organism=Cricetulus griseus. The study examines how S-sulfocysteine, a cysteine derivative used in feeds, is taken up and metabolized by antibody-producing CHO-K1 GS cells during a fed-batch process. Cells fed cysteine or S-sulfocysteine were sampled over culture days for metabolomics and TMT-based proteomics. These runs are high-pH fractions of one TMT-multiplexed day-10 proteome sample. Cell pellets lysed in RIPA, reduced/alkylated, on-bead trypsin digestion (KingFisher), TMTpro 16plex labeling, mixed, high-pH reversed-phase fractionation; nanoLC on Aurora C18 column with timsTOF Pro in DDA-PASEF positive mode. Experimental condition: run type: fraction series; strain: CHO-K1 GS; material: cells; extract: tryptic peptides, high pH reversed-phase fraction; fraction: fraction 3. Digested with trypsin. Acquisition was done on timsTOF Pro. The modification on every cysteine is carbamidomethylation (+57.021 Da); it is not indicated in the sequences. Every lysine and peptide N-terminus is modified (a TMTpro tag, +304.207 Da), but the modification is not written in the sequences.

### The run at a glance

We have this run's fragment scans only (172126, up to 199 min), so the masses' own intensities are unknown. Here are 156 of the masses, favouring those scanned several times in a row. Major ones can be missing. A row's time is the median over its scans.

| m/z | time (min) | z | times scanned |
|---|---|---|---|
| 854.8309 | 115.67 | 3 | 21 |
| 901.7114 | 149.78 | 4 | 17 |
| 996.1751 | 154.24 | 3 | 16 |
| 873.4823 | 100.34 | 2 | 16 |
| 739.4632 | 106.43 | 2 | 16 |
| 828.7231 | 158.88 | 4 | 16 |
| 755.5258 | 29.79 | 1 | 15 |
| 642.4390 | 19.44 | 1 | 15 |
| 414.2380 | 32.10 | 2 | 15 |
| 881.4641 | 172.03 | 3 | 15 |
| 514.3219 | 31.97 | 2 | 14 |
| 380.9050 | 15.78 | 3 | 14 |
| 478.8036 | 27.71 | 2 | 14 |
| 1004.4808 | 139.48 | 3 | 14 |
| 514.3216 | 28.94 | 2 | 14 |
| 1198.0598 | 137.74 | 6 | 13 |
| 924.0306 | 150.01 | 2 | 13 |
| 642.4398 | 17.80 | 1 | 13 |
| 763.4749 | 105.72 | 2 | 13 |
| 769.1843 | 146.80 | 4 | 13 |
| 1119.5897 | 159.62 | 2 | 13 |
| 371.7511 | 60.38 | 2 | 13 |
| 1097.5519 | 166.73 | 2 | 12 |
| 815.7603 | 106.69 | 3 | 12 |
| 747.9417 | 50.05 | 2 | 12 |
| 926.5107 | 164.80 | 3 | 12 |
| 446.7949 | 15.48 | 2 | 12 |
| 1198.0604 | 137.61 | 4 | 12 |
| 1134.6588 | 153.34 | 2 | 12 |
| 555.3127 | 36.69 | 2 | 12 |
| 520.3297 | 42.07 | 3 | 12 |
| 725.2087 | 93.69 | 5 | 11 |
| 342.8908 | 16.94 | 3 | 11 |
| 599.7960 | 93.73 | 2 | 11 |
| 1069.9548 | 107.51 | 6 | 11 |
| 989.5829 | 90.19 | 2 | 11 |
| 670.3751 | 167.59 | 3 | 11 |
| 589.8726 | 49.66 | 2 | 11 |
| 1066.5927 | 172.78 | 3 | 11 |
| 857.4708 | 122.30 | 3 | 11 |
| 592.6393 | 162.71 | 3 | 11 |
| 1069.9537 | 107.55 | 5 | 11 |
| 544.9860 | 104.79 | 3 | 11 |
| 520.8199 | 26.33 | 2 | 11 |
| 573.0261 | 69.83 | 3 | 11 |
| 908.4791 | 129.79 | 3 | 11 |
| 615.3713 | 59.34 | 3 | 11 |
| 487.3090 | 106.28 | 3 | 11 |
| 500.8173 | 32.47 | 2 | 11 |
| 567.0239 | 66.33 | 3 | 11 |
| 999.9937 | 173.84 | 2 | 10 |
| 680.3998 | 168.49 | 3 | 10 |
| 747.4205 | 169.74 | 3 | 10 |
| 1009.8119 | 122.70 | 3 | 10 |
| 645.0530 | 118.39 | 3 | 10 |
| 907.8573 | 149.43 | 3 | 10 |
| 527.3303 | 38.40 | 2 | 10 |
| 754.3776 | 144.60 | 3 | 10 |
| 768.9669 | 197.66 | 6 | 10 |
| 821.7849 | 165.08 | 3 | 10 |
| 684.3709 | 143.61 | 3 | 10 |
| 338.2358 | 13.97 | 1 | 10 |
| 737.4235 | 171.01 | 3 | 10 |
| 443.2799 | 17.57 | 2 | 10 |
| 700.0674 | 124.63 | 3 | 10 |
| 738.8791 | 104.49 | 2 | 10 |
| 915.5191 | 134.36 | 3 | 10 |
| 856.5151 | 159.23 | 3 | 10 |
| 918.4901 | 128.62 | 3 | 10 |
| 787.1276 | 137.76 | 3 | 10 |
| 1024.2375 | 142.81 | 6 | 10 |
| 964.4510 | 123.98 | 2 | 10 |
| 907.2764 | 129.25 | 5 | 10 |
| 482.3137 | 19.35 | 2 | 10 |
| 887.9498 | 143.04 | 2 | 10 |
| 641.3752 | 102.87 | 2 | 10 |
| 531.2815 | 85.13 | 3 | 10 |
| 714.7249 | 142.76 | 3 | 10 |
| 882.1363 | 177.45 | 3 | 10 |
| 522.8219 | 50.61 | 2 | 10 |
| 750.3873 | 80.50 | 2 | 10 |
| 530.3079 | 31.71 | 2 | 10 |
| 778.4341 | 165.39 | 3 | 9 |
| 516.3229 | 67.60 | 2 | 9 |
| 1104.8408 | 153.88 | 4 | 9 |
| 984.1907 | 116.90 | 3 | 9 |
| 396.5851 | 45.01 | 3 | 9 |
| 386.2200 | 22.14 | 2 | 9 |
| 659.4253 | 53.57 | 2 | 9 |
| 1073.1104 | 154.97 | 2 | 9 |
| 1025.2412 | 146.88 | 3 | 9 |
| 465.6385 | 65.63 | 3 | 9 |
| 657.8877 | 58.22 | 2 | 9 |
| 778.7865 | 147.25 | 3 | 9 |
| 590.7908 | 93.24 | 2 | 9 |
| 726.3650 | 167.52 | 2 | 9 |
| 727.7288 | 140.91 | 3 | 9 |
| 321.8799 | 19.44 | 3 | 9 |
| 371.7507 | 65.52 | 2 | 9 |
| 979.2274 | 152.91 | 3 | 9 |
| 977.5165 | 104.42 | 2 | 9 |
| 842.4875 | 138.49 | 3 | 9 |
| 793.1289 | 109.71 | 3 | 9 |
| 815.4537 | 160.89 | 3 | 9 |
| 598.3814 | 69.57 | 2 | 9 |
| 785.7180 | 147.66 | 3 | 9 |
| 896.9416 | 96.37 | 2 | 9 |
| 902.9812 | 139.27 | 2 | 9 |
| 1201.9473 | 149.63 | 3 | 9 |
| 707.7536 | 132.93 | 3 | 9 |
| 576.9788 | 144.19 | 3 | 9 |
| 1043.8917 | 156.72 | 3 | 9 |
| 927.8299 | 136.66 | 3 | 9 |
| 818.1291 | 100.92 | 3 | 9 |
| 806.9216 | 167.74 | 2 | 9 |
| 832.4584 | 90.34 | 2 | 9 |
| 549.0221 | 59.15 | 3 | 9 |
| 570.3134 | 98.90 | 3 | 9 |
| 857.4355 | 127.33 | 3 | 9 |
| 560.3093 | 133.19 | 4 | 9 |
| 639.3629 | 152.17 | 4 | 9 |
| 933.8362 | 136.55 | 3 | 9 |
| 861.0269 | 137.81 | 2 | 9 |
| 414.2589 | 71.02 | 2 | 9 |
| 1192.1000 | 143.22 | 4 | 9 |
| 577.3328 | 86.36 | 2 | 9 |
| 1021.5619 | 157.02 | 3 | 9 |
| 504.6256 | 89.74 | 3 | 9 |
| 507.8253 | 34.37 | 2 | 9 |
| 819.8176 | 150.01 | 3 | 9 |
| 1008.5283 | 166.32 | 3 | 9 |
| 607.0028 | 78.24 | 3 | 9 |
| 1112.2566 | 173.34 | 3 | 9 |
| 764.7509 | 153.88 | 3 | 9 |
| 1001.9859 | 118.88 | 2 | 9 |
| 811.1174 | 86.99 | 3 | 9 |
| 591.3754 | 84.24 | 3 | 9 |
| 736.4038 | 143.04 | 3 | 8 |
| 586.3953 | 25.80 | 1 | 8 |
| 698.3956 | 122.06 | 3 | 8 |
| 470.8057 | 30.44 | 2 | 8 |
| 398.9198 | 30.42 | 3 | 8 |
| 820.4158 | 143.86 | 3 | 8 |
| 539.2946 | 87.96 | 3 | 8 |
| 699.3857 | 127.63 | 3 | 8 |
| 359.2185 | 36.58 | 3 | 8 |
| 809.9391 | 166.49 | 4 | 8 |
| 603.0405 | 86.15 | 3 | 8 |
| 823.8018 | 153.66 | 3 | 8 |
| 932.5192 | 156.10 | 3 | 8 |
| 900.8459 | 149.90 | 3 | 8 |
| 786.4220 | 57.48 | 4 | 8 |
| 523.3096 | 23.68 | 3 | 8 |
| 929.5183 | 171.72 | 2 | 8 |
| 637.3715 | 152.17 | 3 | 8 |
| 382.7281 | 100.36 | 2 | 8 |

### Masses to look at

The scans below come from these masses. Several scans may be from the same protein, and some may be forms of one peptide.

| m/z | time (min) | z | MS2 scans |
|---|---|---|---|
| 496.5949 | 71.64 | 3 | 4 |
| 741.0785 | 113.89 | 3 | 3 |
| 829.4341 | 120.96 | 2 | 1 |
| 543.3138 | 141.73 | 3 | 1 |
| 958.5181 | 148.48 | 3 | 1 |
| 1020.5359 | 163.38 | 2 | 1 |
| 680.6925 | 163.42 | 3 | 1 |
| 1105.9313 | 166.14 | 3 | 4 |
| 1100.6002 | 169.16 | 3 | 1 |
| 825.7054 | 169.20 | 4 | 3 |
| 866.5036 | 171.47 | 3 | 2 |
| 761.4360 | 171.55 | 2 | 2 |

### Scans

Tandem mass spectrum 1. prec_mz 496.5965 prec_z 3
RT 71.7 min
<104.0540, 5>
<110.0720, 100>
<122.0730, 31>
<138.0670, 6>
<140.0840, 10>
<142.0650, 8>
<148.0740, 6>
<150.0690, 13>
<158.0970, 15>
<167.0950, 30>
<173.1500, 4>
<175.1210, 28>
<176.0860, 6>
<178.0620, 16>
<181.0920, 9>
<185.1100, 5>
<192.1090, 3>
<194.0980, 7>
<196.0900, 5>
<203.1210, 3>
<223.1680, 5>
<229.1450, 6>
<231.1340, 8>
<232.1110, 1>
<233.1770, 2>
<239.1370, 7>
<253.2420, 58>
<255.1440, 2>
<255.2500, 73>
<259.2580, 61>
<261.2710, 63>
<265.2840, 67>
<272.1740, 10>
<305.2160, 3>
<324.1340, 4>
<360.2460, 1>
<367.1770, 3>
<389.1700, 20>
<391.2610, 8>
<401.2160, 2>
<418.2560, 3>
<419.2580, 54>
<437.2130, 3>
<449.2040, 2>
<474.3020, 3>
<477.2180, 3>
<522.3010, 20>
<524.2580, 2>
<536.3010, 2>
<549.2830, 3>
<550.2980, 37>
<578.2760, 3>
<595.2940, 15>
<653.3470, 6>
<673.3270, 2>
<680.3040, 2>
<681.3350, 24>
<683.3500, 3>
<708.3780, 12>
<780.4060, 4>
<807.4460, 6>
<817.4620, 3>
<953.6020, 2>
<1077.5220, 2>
Explained peaks:
| m/z | ion |
|---|---|
| 175.1210 | y1 |
| 272.1740 | y2 |
| 401.2160 | y3 |
| 595.2940 | y5 |
| 708.3780 | y6 |
| 807.4460 | y7 |
| 419.2580 | b1 |
| 550.2980 | b2 |
| 681.3350 | b3 |
| 780.4060 | b4 |
| 255.1440 | y2-NH3 |
| 391.2610 | a1 |
| 522.3010 | a2 |
| 653.3470 | a3 |
| 437.2130 | internal-LGHE |
| 104.0540 | immonium M |
| 110.0720 | immonium H |
| 305.2160 | cleaved tag |
Rank 1: NMMVLGHEPR (almost certain)
From: 26S proteasome non-ATPase regulatory subunit 14 (Psmd14, G3I179)

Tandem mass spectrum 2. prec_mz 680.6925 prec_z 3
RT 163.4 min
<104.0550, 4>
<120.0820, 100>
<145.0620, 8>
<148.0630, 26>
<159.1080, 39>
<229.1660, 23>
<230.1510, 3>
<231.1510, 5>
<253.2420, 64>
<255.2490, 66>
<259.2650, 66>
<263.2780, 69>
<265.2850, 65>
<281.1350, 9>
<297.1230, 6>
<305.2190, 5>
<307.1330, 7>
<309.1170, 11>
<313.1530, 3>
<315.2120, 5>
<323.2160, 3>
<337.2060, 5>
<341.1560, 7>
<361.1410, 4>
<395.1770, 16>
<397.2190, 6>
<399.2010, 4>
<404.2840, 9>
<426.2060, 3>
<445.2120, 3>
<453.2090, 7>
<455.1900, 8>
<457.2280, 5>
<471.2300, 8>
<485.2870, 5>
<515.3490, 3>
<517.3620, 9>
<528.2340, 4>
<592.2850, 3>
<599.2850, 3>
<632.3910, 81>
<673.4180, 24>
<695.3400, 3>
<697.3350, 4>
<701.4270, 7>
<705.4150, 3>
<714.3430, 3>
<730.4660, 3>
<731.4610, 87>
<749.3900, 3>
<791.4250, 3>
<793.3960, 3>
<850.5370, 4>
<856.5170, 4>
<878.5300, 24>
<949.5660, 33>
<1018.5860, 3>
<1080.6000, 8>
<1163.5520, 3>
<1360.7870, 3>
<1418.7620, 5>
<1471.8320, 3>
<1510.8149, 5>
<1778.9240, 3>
Explained peaks:
| m/z | ion |
|---|---|
| 148.0630 | y1 |
| 404.2840 | b1 |
| 517.3620 | b2 |
| 632.3910 | b3 |
| 731.4610 | b4 |
| 878.5300 | b5 |
| 949.5660 | b6 |
| 1080.6000 | b7 |
| 850.5370 | a5 |
| 104.0550 | immonium M |
| 120.0820 | immonium F |
Rank 1: VIDVFAMPQSGTGVSVE (almost certain)
From: 26S proteasome non-ATPase regulatory subunit 14 (Psmd14, G3I179)

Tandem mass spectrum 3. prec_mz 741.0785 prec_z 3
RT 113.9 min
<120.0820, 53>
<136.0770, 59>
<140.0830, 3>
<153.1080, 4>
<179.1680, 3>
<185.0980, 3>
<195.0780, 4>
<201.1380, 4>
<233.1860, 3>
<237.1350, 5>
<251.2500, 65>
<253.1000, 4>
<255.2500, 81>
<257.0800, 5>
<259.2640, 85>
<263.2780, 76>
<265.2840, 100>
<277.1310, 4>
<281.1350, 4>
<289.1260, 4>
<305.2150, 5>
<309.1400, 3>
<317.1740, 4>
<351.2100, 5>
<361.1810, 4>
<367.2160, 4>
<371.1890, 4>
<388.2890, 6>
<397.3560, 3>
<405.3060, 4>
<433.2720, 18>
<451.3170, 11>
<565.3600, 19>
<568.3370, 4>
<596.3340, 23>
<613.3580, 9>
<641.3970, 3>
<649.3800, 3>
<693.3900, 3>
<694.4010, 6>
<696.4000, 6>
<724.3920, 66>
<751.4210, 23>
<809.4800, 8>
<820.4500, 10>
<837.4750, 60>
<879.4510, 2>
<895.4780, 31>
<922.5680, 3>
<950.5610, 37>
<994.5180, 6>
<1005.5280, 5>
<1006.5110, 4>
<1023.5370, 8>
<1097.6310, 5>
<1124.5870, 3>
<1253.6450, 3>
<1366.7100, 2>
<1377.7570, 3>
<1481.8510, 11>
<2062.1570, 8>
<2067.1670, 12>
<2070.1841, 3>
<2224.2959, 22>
Explained peaks:
| m/z | ion |
|---|---|
| 451.3170 | y1 |
| 565.3600 | y2 |
| 694.4010 | y3 |
| 751.4210 | y4 |
| 895.4780 | y6 |
| 1023.5370 | y7 |
| 1124.5870 | y8 |
| 433.2720 | b1 |
| 596.3340 | b2 |
| 724.3920 | b3 |
| 837.4750 | b4 |
| 950.5610 | b5 |
| 1097.6310 | b6 |
| 1005.5280 | y7-H2O |
| 1006.5110 | y7-NH3 |
| 1253.6450 | y9-H2O |
| 820.4500 | b4-NH3 |
| 568.3370 | a2 |
| 696.4000 | a3 |
| 809.4800 | a4 |
| 922.5680 | a5 |
| 120.0820 | immonium F |
| 136.0770 | immonium Y |
| 305.2150 | cleaved tag |
Rank 1: QYQLLFTQGSGENK (almost certain)
From: Histocompatibility 13 (Hm13, A0A8C2NBP1)

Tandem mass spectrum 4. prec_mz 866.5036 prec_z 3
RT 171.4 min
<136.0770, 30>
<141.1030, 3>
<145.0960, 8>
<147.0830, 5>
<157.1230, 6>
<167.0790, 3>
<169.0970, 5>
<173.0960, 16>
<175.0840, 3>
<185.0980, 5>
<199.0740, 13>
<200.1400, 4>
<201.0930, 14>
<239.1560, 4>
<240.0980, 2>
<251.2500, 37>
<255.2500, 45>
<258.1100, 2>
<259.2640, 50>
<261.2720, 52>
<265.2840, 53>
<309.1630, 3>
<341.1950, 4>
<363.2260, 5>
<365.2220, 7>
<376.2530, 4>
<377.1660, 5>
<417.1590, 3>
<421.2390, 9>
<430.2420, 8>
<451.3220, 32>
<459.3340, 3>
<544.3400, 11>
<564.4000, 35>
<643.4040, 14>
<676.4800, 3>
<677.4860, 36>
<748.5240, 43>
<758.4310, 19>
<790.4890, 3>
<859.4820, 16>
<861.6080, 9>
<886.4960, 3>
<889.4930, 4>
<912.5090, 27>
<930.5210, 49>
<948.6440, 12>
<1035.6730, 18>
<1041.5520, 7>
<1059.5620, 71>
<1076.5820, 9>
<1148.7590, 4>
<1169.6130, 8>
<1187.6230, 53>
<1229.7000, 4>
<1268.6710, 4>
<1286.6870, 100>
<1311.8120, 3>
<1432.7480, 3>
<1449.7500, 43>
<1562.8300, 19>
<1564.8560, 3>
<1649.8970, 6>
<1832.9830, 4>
Explained peaks:
| m/z | ion |
|---|---|
| 451.3220 | y1 |
| 564.4000 | y2 |
| 677.4860 | y3 |
| 748.5240 | y4 |
| 861.6080 | y5 |
| 948.6440 | y6 |
| 1035.6730 | y7 |
| 1148.7590 | y8 |
| 1311.8120 | y9 |
| 376.2530 | b1 |
| 544.3400 | b3 |
| 643.4040 | b4 |
| 758.4310 | b5 |
| 859.4820 | b6 |
| 930.5210 | b7 |
| 1059.5620 | b8 |
| 1187.6230 | b9 |
| 1286.6870 | b10 |
| 1449.7500 | b11 |
| 1562.8300 | b12 |
| 912.5090 | b7-H2O |
| 1041.5520 | b8-H2O |
| 1169.6130 | b9-H2O |
| 1268.6710 | b10-H2O |
| 1832.9830 | b15-NH3 |
| 141.1030 | internal-PA-CO |
| 169.0970 | internal-PA |
| 240.0980 | internal-EQ-H2O |
| 258.1100 | internal-EQ |
| 417.1590 | internal-DTAE |
| 136.0770 | immonium Y |
Rank 1: APAVDTAEQVYISSLALLK (almost certain)
From: 26S proteasome non-ATPase regulatory subunit 14 (Psmd14, G3I179)

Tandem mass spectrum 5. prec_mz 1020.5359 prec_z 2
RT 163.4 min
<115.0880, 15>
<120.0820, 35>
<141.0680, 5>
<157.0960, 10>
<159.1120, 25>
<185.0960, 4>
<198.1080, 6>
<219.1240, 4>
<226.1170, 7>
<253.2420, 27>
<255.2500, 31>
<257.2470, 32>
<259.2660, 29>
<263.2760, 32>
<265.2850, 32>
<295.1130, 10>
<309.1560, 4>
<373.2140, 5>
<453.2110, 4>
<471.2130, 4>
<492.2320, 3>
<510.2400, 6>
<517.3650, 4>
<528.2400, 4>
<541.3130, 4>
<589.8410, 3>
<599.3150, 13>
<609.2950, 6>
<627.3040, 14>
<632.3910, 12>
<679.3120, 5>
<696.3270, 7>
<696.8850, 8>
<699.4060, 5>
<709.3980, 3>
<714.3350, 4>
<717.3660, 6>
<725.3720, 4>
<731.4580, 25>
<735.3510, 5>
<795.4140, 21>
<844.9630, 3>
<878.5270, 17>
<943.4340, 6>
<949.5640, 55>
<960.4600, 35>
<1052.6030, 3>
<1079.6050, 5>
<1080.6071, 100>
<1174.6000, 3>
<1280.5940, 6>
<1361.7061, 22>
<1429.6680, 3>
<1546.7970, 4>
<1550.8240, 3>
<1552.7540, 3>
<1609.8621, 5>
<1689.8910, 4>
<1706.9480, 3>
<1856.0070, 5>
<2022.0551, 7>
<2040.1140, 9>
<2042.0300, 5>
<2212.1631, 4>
The same neutral mass as scan 2, in a different charge state and at about the same time. The peaks in common include scan 2's b2, b3, b4, b5, b6 and b7.
Explained peaks:
| m/z | ion |
|---|---|
| 735.3510 | y8 |
| 960.4600 | y10 |
| 517.3650 | b2 |
| 632.3910 | b3 |
| 731.4580 | b4 |
| 878.5270 | b5 |
| 949.5640 | b6 |
| 1080.6071 | b7 |
| 1550.8240 | b12 |
| 943.4340 | y10-NH3 |
| 1689.8910 | b14-NH3 |
| 1052.6030 | a7 |
| 528.2400 | internal-PQSGTG |
| 120.0820 | immonium F |
Rank 1: VIDVFAMPQSGTGVSVE (almost certain)
From: 26S proteasome non-ATPase regulatory subunit 14 (Psmd14, G3I179)

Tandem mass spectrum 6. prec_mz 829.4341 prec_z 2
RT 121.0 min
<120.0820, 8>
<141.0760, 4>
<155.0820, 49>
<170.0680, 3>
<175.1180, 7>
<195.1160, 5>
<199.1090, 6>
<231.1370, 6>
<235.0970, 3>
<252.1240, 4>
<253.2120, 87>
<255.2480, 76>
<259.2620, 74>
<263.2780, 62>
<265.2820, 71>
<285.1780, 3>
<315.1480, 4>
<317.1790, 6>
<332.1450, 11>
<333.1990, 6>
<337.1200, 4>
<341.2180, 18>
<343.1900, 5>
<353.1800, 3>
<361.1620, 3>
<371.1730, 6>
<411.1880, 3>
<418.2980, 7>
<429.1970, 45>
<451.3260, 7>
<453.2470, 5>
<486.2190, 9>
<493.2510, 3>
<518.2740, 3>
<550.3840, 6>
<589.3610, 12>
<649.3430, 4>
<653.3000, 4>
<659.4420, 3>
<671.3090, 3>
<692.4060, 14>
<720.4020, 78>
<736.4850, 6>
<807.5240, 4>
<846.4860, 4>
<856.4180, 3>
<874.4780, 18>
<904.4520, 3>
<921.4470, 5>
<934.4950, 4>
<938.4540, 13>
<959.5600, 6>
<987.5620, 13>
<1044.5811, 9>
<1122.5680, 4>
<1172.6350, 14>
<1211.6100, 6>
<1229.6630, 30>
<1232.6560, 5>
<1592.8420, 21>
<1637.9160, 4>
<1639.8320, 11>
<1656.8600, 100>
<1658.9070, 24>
Explained peaks:
| m/z | ion |
|---|---|
| 332.1450 | y3 |
| 429.1970 | y4 |
| 486.2190 | y5 |
| 938.4540 | y10 |
| 418.2980 | b1 |
| 589.3610 | b4 |
| 720.4020 | b5 |
| 874.4780 | b7 |
| 987.5620 | b8 |
| 1044.5811 | b9 |
| 1172.6350 | b10 |
| 1229.6630 | b11 |
| 411.1880 | y4-H2O |
| 692.4060 | a5 |
| 846.4860 | a7 |
| 959.5600 | a8 |
| 353.1800 | internal-GPPT |
| 453.2470 | internal-PGLGQ |
Rank 1: LGGGMPGLGQGPPTD (almost certain)
From: 26S proteasome non-ATPase regulatory subunit 14 (Psmd14, G3I179)

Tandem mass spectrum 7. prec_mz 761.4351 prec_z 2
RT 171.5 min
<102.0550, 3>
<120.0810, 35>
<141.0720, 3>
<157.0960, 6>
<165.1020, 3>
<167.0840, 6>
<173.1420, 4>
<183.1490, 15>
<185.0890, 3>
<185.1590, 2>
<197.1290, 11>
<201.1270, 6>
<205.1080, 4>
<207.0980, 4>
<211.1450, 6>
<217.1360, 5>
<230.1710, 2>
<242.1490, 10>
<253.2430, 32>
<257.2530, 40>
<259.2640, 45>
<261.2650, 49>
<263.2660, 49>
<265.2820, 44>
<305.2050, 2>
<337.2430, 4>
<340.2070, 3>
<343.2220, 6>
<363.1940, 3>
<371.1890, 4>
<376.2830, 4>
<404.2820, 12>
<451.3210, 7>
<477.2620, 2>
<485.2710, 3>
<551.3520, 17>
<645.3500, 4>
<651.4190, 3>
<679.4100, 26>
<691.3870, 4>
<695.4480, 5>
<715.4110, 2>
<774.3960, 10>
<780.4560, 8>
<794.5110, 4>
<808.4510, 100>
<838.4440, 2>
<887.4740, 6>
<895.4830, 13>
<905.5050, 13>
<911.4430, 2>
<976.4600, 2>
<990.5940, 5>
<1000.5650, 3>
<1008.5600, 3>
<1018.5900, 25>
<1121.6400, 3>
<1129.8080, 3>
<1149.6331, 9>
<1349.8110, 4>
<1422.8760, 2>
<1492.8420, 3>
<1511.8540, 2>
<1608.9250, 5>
Explained peaks:
| m/z | ion |
|---|---|
| 404.2820 | b1 |
| 551.3520 | b2 |
| 679.4100 | b3 |
| 808.4510 | b4 |
| 905.5050 | b5 |
| 1018.5900 | b6 |
| 1149.6331 | b7 |
| 242.1490 | y2-H2O |
| 651.4190 | a3 |
| 780.4560 | a4 |
| 990.5940 | a6 |
| 1121.6400 | a7 |
| 102.0550 | immonium E |
| 120.0810 | immonium F |
Rank 1: VFQEPLMLQL (almost certain)
From: Cathepsin L (LOC100768693, G3INC5)

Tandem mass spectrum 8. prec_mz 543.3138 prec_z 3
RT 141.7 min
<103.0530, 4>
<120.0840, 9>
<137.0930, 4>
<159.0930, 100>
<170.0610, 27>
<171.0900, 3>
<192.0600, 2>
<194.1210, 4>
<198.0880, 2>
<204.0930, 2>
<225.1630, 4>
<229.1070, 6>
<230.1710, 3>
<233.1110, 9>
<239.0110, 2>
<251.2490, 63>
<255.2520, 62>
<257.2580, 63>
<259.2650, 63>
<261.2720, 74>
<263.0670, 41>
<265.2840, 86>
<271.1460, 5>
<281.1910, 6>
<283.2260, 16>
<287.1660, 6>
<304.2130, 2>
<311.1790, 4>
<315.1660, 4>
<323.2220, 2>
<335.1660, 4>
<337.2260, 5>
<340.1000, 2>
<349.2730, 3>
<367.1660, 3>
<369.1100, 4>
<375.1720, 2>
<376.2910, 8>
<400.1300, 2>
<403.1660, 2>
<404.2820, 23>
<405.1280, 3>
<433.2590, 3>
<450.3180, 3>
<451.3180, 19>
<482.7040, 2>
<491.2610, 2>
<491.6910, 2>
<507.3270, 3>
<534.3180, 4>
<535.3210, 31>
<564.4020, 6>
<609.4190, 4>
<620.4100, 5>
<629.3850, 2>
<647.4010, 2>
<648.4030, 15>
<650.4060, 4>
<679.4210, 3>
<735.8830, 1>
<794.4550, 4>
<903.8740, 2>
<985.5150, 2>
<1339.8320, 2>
Explained peaks:
| m/z | ion |
|---|---|
| 451.3180 | y1 |
| 564.4020 | y2 |
| 794.4550 | y4 |
| 404.2820 | b1 |
| 535.3210 | b2 |
| 648.4030 | b3 |
| 507.3270 | a2 |
| 620.4100 | a3 |
| 159.0930 | immonium W |
Rank 1: VMIWDDLK (almost certain)
From: WD repeat domain phosphoinositide-interacting protein 3 (H671_7g18787, A0A061HX56)

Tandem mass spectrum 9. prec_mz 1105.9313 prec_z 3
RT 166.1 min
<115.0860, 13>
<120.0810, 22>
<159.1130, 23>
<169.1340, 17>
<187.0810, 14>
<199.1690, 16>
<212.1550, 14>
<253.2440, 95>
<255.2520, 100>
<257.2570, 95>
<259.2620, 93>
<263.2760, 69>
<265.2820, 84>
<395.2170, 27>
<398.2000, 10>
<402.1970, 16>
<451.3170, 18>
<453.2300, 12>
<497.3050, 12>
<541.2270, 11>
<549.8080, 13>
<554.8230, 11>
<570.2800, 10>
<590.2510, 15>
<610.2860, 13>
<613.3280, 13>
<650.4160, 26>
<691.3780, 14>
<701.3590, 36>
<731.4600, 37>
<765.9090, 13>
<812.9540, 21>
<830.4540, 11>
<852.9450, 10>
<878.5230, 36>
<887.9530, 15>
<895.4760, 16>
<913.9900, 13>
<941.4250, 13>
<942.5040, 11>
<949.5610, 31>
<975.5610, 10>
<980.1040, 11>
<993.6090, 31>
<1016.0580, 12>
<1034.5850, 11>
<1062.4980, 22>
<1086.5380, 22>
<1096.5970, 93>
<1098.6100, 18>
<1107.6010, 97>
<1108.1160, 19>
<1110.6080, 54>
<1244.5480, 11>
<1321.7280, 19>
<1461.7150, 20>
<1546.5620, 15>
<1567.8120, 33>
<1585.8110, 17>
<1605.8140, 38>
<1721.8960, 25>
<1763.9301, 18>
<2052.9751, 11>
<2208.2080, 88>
Compared with scan 5, the neutral mass is about 1275.71 Da heavier. Shared peaks include that scan's b4, b5 and b6.
Explained peaks:
| m/z | ion |
|---|---|
| 451.3170 | y1 |
| 650.4160 | y3 |
| 993.6090 | y6 |
| 497.3050 | y6(2+) |
| 554.8230 | y7(2+) |
| 1110.6080 | y19(2+) |
| 731.4600 | b4 |
| 878.5230 | b5 |
| 949.5610 | b6 |
| 1096.5970 | b7 |
| 1321.7280 | b9 |
| 1605.8140 | b13-H2O |
| 120.0810 | immonium F |
Rank 1: VIDVFAM[Oxidation]PQSGTGVSVEAVDPVFQAK (highly likely)
From: 26S proteasome non-ATPase regulatory subunit 14 (Psmd14, G3I179)

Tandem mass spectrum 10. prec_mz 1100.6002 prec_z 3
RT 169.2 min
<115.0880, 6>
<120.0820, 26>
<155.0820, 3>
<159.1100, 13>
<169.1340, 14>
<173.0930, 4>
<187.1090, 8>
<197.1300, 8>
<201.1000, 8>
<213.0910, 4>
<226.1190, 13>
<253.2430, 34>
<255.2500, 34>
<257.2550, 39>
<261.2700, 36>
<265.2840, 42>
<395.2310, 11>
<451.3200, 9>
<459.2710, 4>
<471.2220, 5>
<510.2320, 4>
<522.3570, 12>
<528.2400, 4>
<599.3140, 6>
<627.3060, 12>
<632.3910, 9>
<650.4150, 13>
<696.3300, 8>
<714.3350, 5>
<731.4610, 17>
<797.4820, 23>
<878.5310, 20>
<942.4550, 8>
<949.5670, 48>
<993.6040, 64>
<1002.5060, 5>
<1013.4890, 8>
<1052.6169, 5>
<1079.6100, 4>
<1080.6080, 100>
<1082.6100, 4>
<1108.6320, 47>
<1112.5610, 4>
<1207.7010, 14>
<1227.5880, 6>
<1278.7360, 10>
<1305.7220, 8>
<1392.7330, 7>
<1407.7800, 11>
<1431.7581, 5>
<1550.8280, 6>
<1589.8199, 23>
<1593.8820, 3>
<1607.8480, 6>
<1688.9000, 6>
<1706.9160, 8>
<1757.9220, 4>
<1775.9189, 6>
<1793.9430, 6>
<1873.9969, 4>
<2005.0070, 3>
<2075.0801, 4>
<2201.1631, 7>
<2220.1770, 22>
Relative to scan 9, the neutral mass is about 15.99 Da lighter. The peaks in common include scan 9's b4, b5, b6, y1, y3 and y6. Moved by the same mass: scan 9's b7 to 1080.6080, b9 to 1305.7220.
Explained peaks:
| m/z | ion |
|---|---|
| 451.3200 | y1 |
| 522.3570 | y2 |
| 650.4150 | y3 |
| 797.4820 | y4 |
| 993.6040 | y6 |
| 1108.6320 | y7 |
| 1207.7010 | y8 |
| 1278.7360 | y9 |
| 1407.7800 | y10 |
| 1593.8820 | y12 |
| 2220.1770 | y19 |
| 632.3910 | b3 |
| 731.4610 | b4 |
| 878.5310 | b5 |
| 949.5670 | b6 |
| 1080.6080 | b7 |
| 1305.7220 | b9 |
| 1550.8280 | b12 |
| 1607.8480 | b13 |
| 1706.9160 | b14 |
| 1793.9430 | b15 |
| 1431.7581 | b11-H2O |
| 1589.8199 | b13-H2O |
| 1688.9000 | b14-H2O |
| 1775.9189 | b15-H2O |
| 2075.0801 | b18-H2O |
| 1052.6169 | a7 |
| 169.1340 | internal-PV-CO |
| 187.1090 | internal-VS |
| 197.1300 | internal-PV |
| 226.1190 | internal-PQ |
| 471.2220 | internal-PQSGT |
| 528.2400 | internal-PQSGTG |
| 120.0820 | immonium F |
Rank 1: VIDVFAMPQSGTGVSVEAVDPVFQAK (almost certain)
From: 26S proteasome non-ATPase regulatory subunit 14 (Psmd14, G3I179)

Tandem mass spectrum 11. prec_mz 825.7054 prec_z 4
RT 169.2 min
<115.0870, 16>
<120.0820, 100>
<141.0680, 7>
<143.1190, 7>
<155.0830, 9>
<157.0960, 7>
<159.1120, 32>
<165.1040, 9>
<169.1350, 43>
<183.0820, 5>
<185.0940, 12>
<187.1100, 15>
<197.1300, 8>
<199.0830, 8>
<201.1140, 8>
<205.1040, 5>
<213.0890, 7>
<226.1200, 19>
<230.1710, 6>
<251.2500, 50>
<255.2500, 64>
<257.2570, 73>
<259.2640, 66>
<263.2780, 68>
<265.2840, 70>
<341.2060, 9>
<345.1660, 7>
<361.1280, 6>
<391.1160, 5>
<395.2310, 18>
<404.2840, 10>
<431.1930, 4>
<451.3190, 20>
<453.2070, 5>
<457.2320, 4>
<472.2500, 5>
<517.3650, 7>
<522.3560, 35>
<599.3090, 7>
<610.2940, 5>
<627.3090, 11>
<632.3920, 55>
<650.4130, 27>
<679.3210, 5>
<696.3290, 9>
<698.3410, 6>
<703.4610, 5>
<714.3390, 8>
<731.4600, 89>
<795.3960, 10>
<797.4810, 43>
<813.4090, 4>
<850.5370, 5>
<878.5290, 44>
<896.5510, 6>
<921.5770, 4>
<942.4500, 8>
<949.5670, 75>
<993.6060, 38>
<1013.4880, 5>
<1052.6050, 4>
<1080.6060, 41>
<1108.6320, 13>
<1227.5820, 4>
The same neutral mass as scan 10, at another charge and at about the same time. The peaks in common include that scan's b6, b7, y1, y2, y3, y4, y6 and y7.
Explained peaks:
| m/z | ion |
|---|---|
| 451.3190 | y1 |
| 522.3560 | y2 |
| 650.4130 | y3 |
| 797.4810 | y4 |
| 896.5510 | y5 |
| 993.6060 | y6 |
| 1108.6320 | y7 |
| 404.2840 | b1 |
| 517.3650 | b2 |
| 632.3920 | b3 |
| 731.4600 | b4 |
| 878.5290 | b5 |
| 949.5670 | b6 |
| 1080.6060 | b7 |
| 703.4610 | a4 |
| 850.5370 | a5 |
| 921.5770 | a6 |
| 1052.6050 | a7 |
| 157.0960 | internal-GV |
| 169.1350 | internal-PV-CO |
| 197.1300 | internal-PV |
| 226.1200 | internal-PQ |
| 120.0820 | immonium F |
Rank 1: VIDVFAMPQSGTGVSVEAVDPVFQAK (almost certain)
From: 26S proteasome non-ATPase regulatory subunit 14 (Psmd14, G3I179)

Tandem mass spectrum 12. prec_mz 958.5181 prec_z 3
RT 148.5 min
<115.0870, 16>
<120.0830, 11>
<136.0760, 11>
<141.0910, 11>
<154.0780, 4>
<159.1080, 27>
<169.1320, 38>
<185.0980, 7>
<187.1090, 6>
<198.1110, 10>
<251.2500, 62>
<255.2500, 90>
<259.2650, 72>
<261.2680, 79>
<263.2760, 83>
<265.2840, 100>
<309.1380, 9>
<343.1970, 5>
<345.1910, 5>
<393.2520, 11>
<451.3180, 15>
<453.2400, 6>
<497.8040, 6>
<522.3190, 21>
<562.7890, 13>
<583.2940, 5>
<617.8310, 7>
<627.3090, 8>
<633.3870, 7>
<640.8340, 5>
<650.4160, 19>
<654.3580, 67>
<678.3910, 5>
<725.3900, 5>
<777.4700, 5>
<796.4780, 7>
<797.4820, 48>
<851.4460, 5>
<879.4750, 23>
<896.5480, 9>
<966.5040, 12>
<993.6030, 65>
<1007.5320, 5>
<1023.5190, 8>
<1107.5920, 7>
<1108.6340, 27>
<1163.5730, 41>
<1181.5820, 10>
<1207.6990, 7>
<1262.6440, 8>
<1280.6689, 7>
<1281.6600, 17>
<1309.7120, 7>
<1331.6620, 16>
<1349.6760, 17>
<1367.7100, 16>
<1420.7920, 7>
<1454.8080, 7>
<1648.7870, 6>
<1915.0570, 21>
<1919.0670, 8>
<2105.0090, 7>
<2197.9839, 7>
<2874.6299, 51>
Compared with scan 10, the neutral mass is about 426.25 Da lighter. Recurring here: that scan's y1, y3, y4, y6, y7 and y8. Moved by the same mass: scan 10's b7 to 654.3580 (b3 here), b9 to 879.4750 (b5 here), b13 to 1181.5820 (b9 here), b14 to 1280.6689 (b10 here), b15 to 1367.7100 (b11 here).
Explained peaks:
| m/z | ion |
|---|---|
| 451.3180 | y1 |
| 650.4160 | y3 |
| 797.4820 | y4 |
| 896.5480 | y5 |
| 993.6030 | y6 |
| 1108.6340 | y7 |
| 1207.6990 | y8 |
| 654.3580 | b3 |
| 879.4750 | b5 |
| 966.5040 | b6 |
| 1023.5190 | b7 |
| 1181.5820 | b9 |
| 1280.6689 | b10 |
| 1367.7100 | b11 |
| 633.3870 | y3-NH3 |
| 1163.5730 | b9-H2O |
| 1262.6440 | b10-H2O |
| 1349.6760 | b11-H2O |
| 343.1970 | internal-GVSV |
| 120.0830 | immonium F |
Rank 1: FAMPQSGTGVSVEAVDPVFQAK (almost certain)
From: 26S proteasome non-ATPase regulatory subunit 14 (Psmd14, G3I179)

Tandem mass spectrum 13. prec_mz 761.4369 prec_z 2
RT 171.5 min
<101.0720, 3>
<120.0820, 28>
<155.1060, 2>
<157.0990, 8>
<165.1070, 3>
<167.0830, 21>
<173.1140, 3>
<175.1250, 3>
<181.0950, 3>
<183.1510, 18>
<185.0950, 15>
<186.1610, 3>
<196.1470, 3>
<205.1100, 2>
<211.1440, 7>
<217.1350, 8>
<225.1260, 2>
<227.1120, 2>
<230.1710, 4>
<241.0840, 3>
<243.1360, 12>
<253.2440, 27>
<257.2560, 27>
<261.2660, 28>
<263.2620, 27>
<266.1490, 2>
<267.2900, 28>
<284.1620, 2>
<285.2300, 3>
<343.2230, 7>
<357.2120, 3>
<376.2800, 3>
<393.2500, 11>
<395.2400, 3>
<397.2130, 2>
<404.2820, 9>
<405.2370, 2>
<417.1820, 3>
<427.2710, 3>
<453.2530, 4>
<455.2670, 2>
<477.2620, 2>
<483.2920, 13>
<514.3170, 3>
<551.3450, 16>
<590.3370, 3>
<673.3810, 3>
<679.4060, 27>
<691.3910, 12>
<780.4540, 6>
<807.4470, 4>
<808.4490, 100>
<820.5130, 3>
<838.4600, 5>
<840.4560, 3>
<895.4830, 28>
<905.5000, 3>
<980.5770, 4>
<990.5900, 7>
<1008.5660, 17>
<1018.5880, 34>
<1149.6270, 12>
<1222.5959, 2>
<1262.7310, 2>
Same precursor as scan 7 and at about the same time. The peaks in common include that scan's b1, b2, b3, b4, b5, b6 and b7.
Explained peaks:
| m/z | ion |
|---|---|
| 404.2820 | b1 |
| 551.3450 | b2 |
| 679.4060 | b3 |
| 808.4490 | b4 |
| 905.5000 | b5 |
| 1018.5880 | b6 |
| 1149.6270 | b7 |
| 243.1360 | y2-NH3 |
| 780.4540 | a4 |
| 990.5900 | a6 |
| 455.2670 | internal-PLML |
| 101.0720 | immonium Q |
| 120.0820 | immonium F |
Rank 1: VFQEPLMLQL (almost certain)
From: Cathepsin L (LOC100768693, G3INC5)

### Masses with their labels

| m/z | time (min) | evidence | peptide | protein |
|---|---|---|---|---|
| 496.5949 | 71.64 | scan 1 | NMMVLGHEPR | Psmd14 |
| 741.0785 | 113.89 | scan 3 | QYQLLFTQGSGENK | Hm13 |
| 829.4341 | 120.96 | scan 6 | LGGGMPGLGQGPPTD | Psmd14 |
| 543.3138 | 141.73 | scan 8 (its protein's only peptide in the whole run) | VMIWDDLK | WD repeat domain phosphoinositide-interacting protein 3 (A0A061HX56) (rests on one peptide) |
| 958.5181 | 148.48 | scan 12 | FAMPQSGTGVSVEAVDPVFQAK | Psmd14 |
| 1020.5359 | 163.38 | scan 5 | VIDVFAMPQSGTGVSVE | Psmd14 |
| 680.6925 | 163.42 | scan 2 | VIDVFAMPQSGTGVSVE | Psmd14 |
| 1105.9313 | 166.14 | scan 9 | VIDVFAM[Oxidation]PQSGTGVSVEAVDPVFQAK | Psmd14 |
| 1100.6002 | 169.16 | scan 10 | VIDVFAMPQSGTGVSVEAVDPVFQAK | Psmd14 |
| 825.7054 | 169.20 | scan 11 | VIDVFAMPQSGTGVSVEAVDPVFQAK | Psmd14 |
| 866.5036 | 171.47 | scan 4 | APAVDTAEQVYISSLALLK | Psmd14 |
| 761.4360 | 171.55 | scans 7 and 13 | VFQEPLMLQL | Cathepsin L (G3INC5) |

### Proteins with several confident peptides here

- Scans 1, 2, 4, 5, 6, 9, 10, 11 and 12: 6 peptides of 26S proteasome non-ATPase regulatory subunit 14 (Psmd14, G3I179). These scans cover residues 7-40, 69-94 and 166-175 of its 310 residues.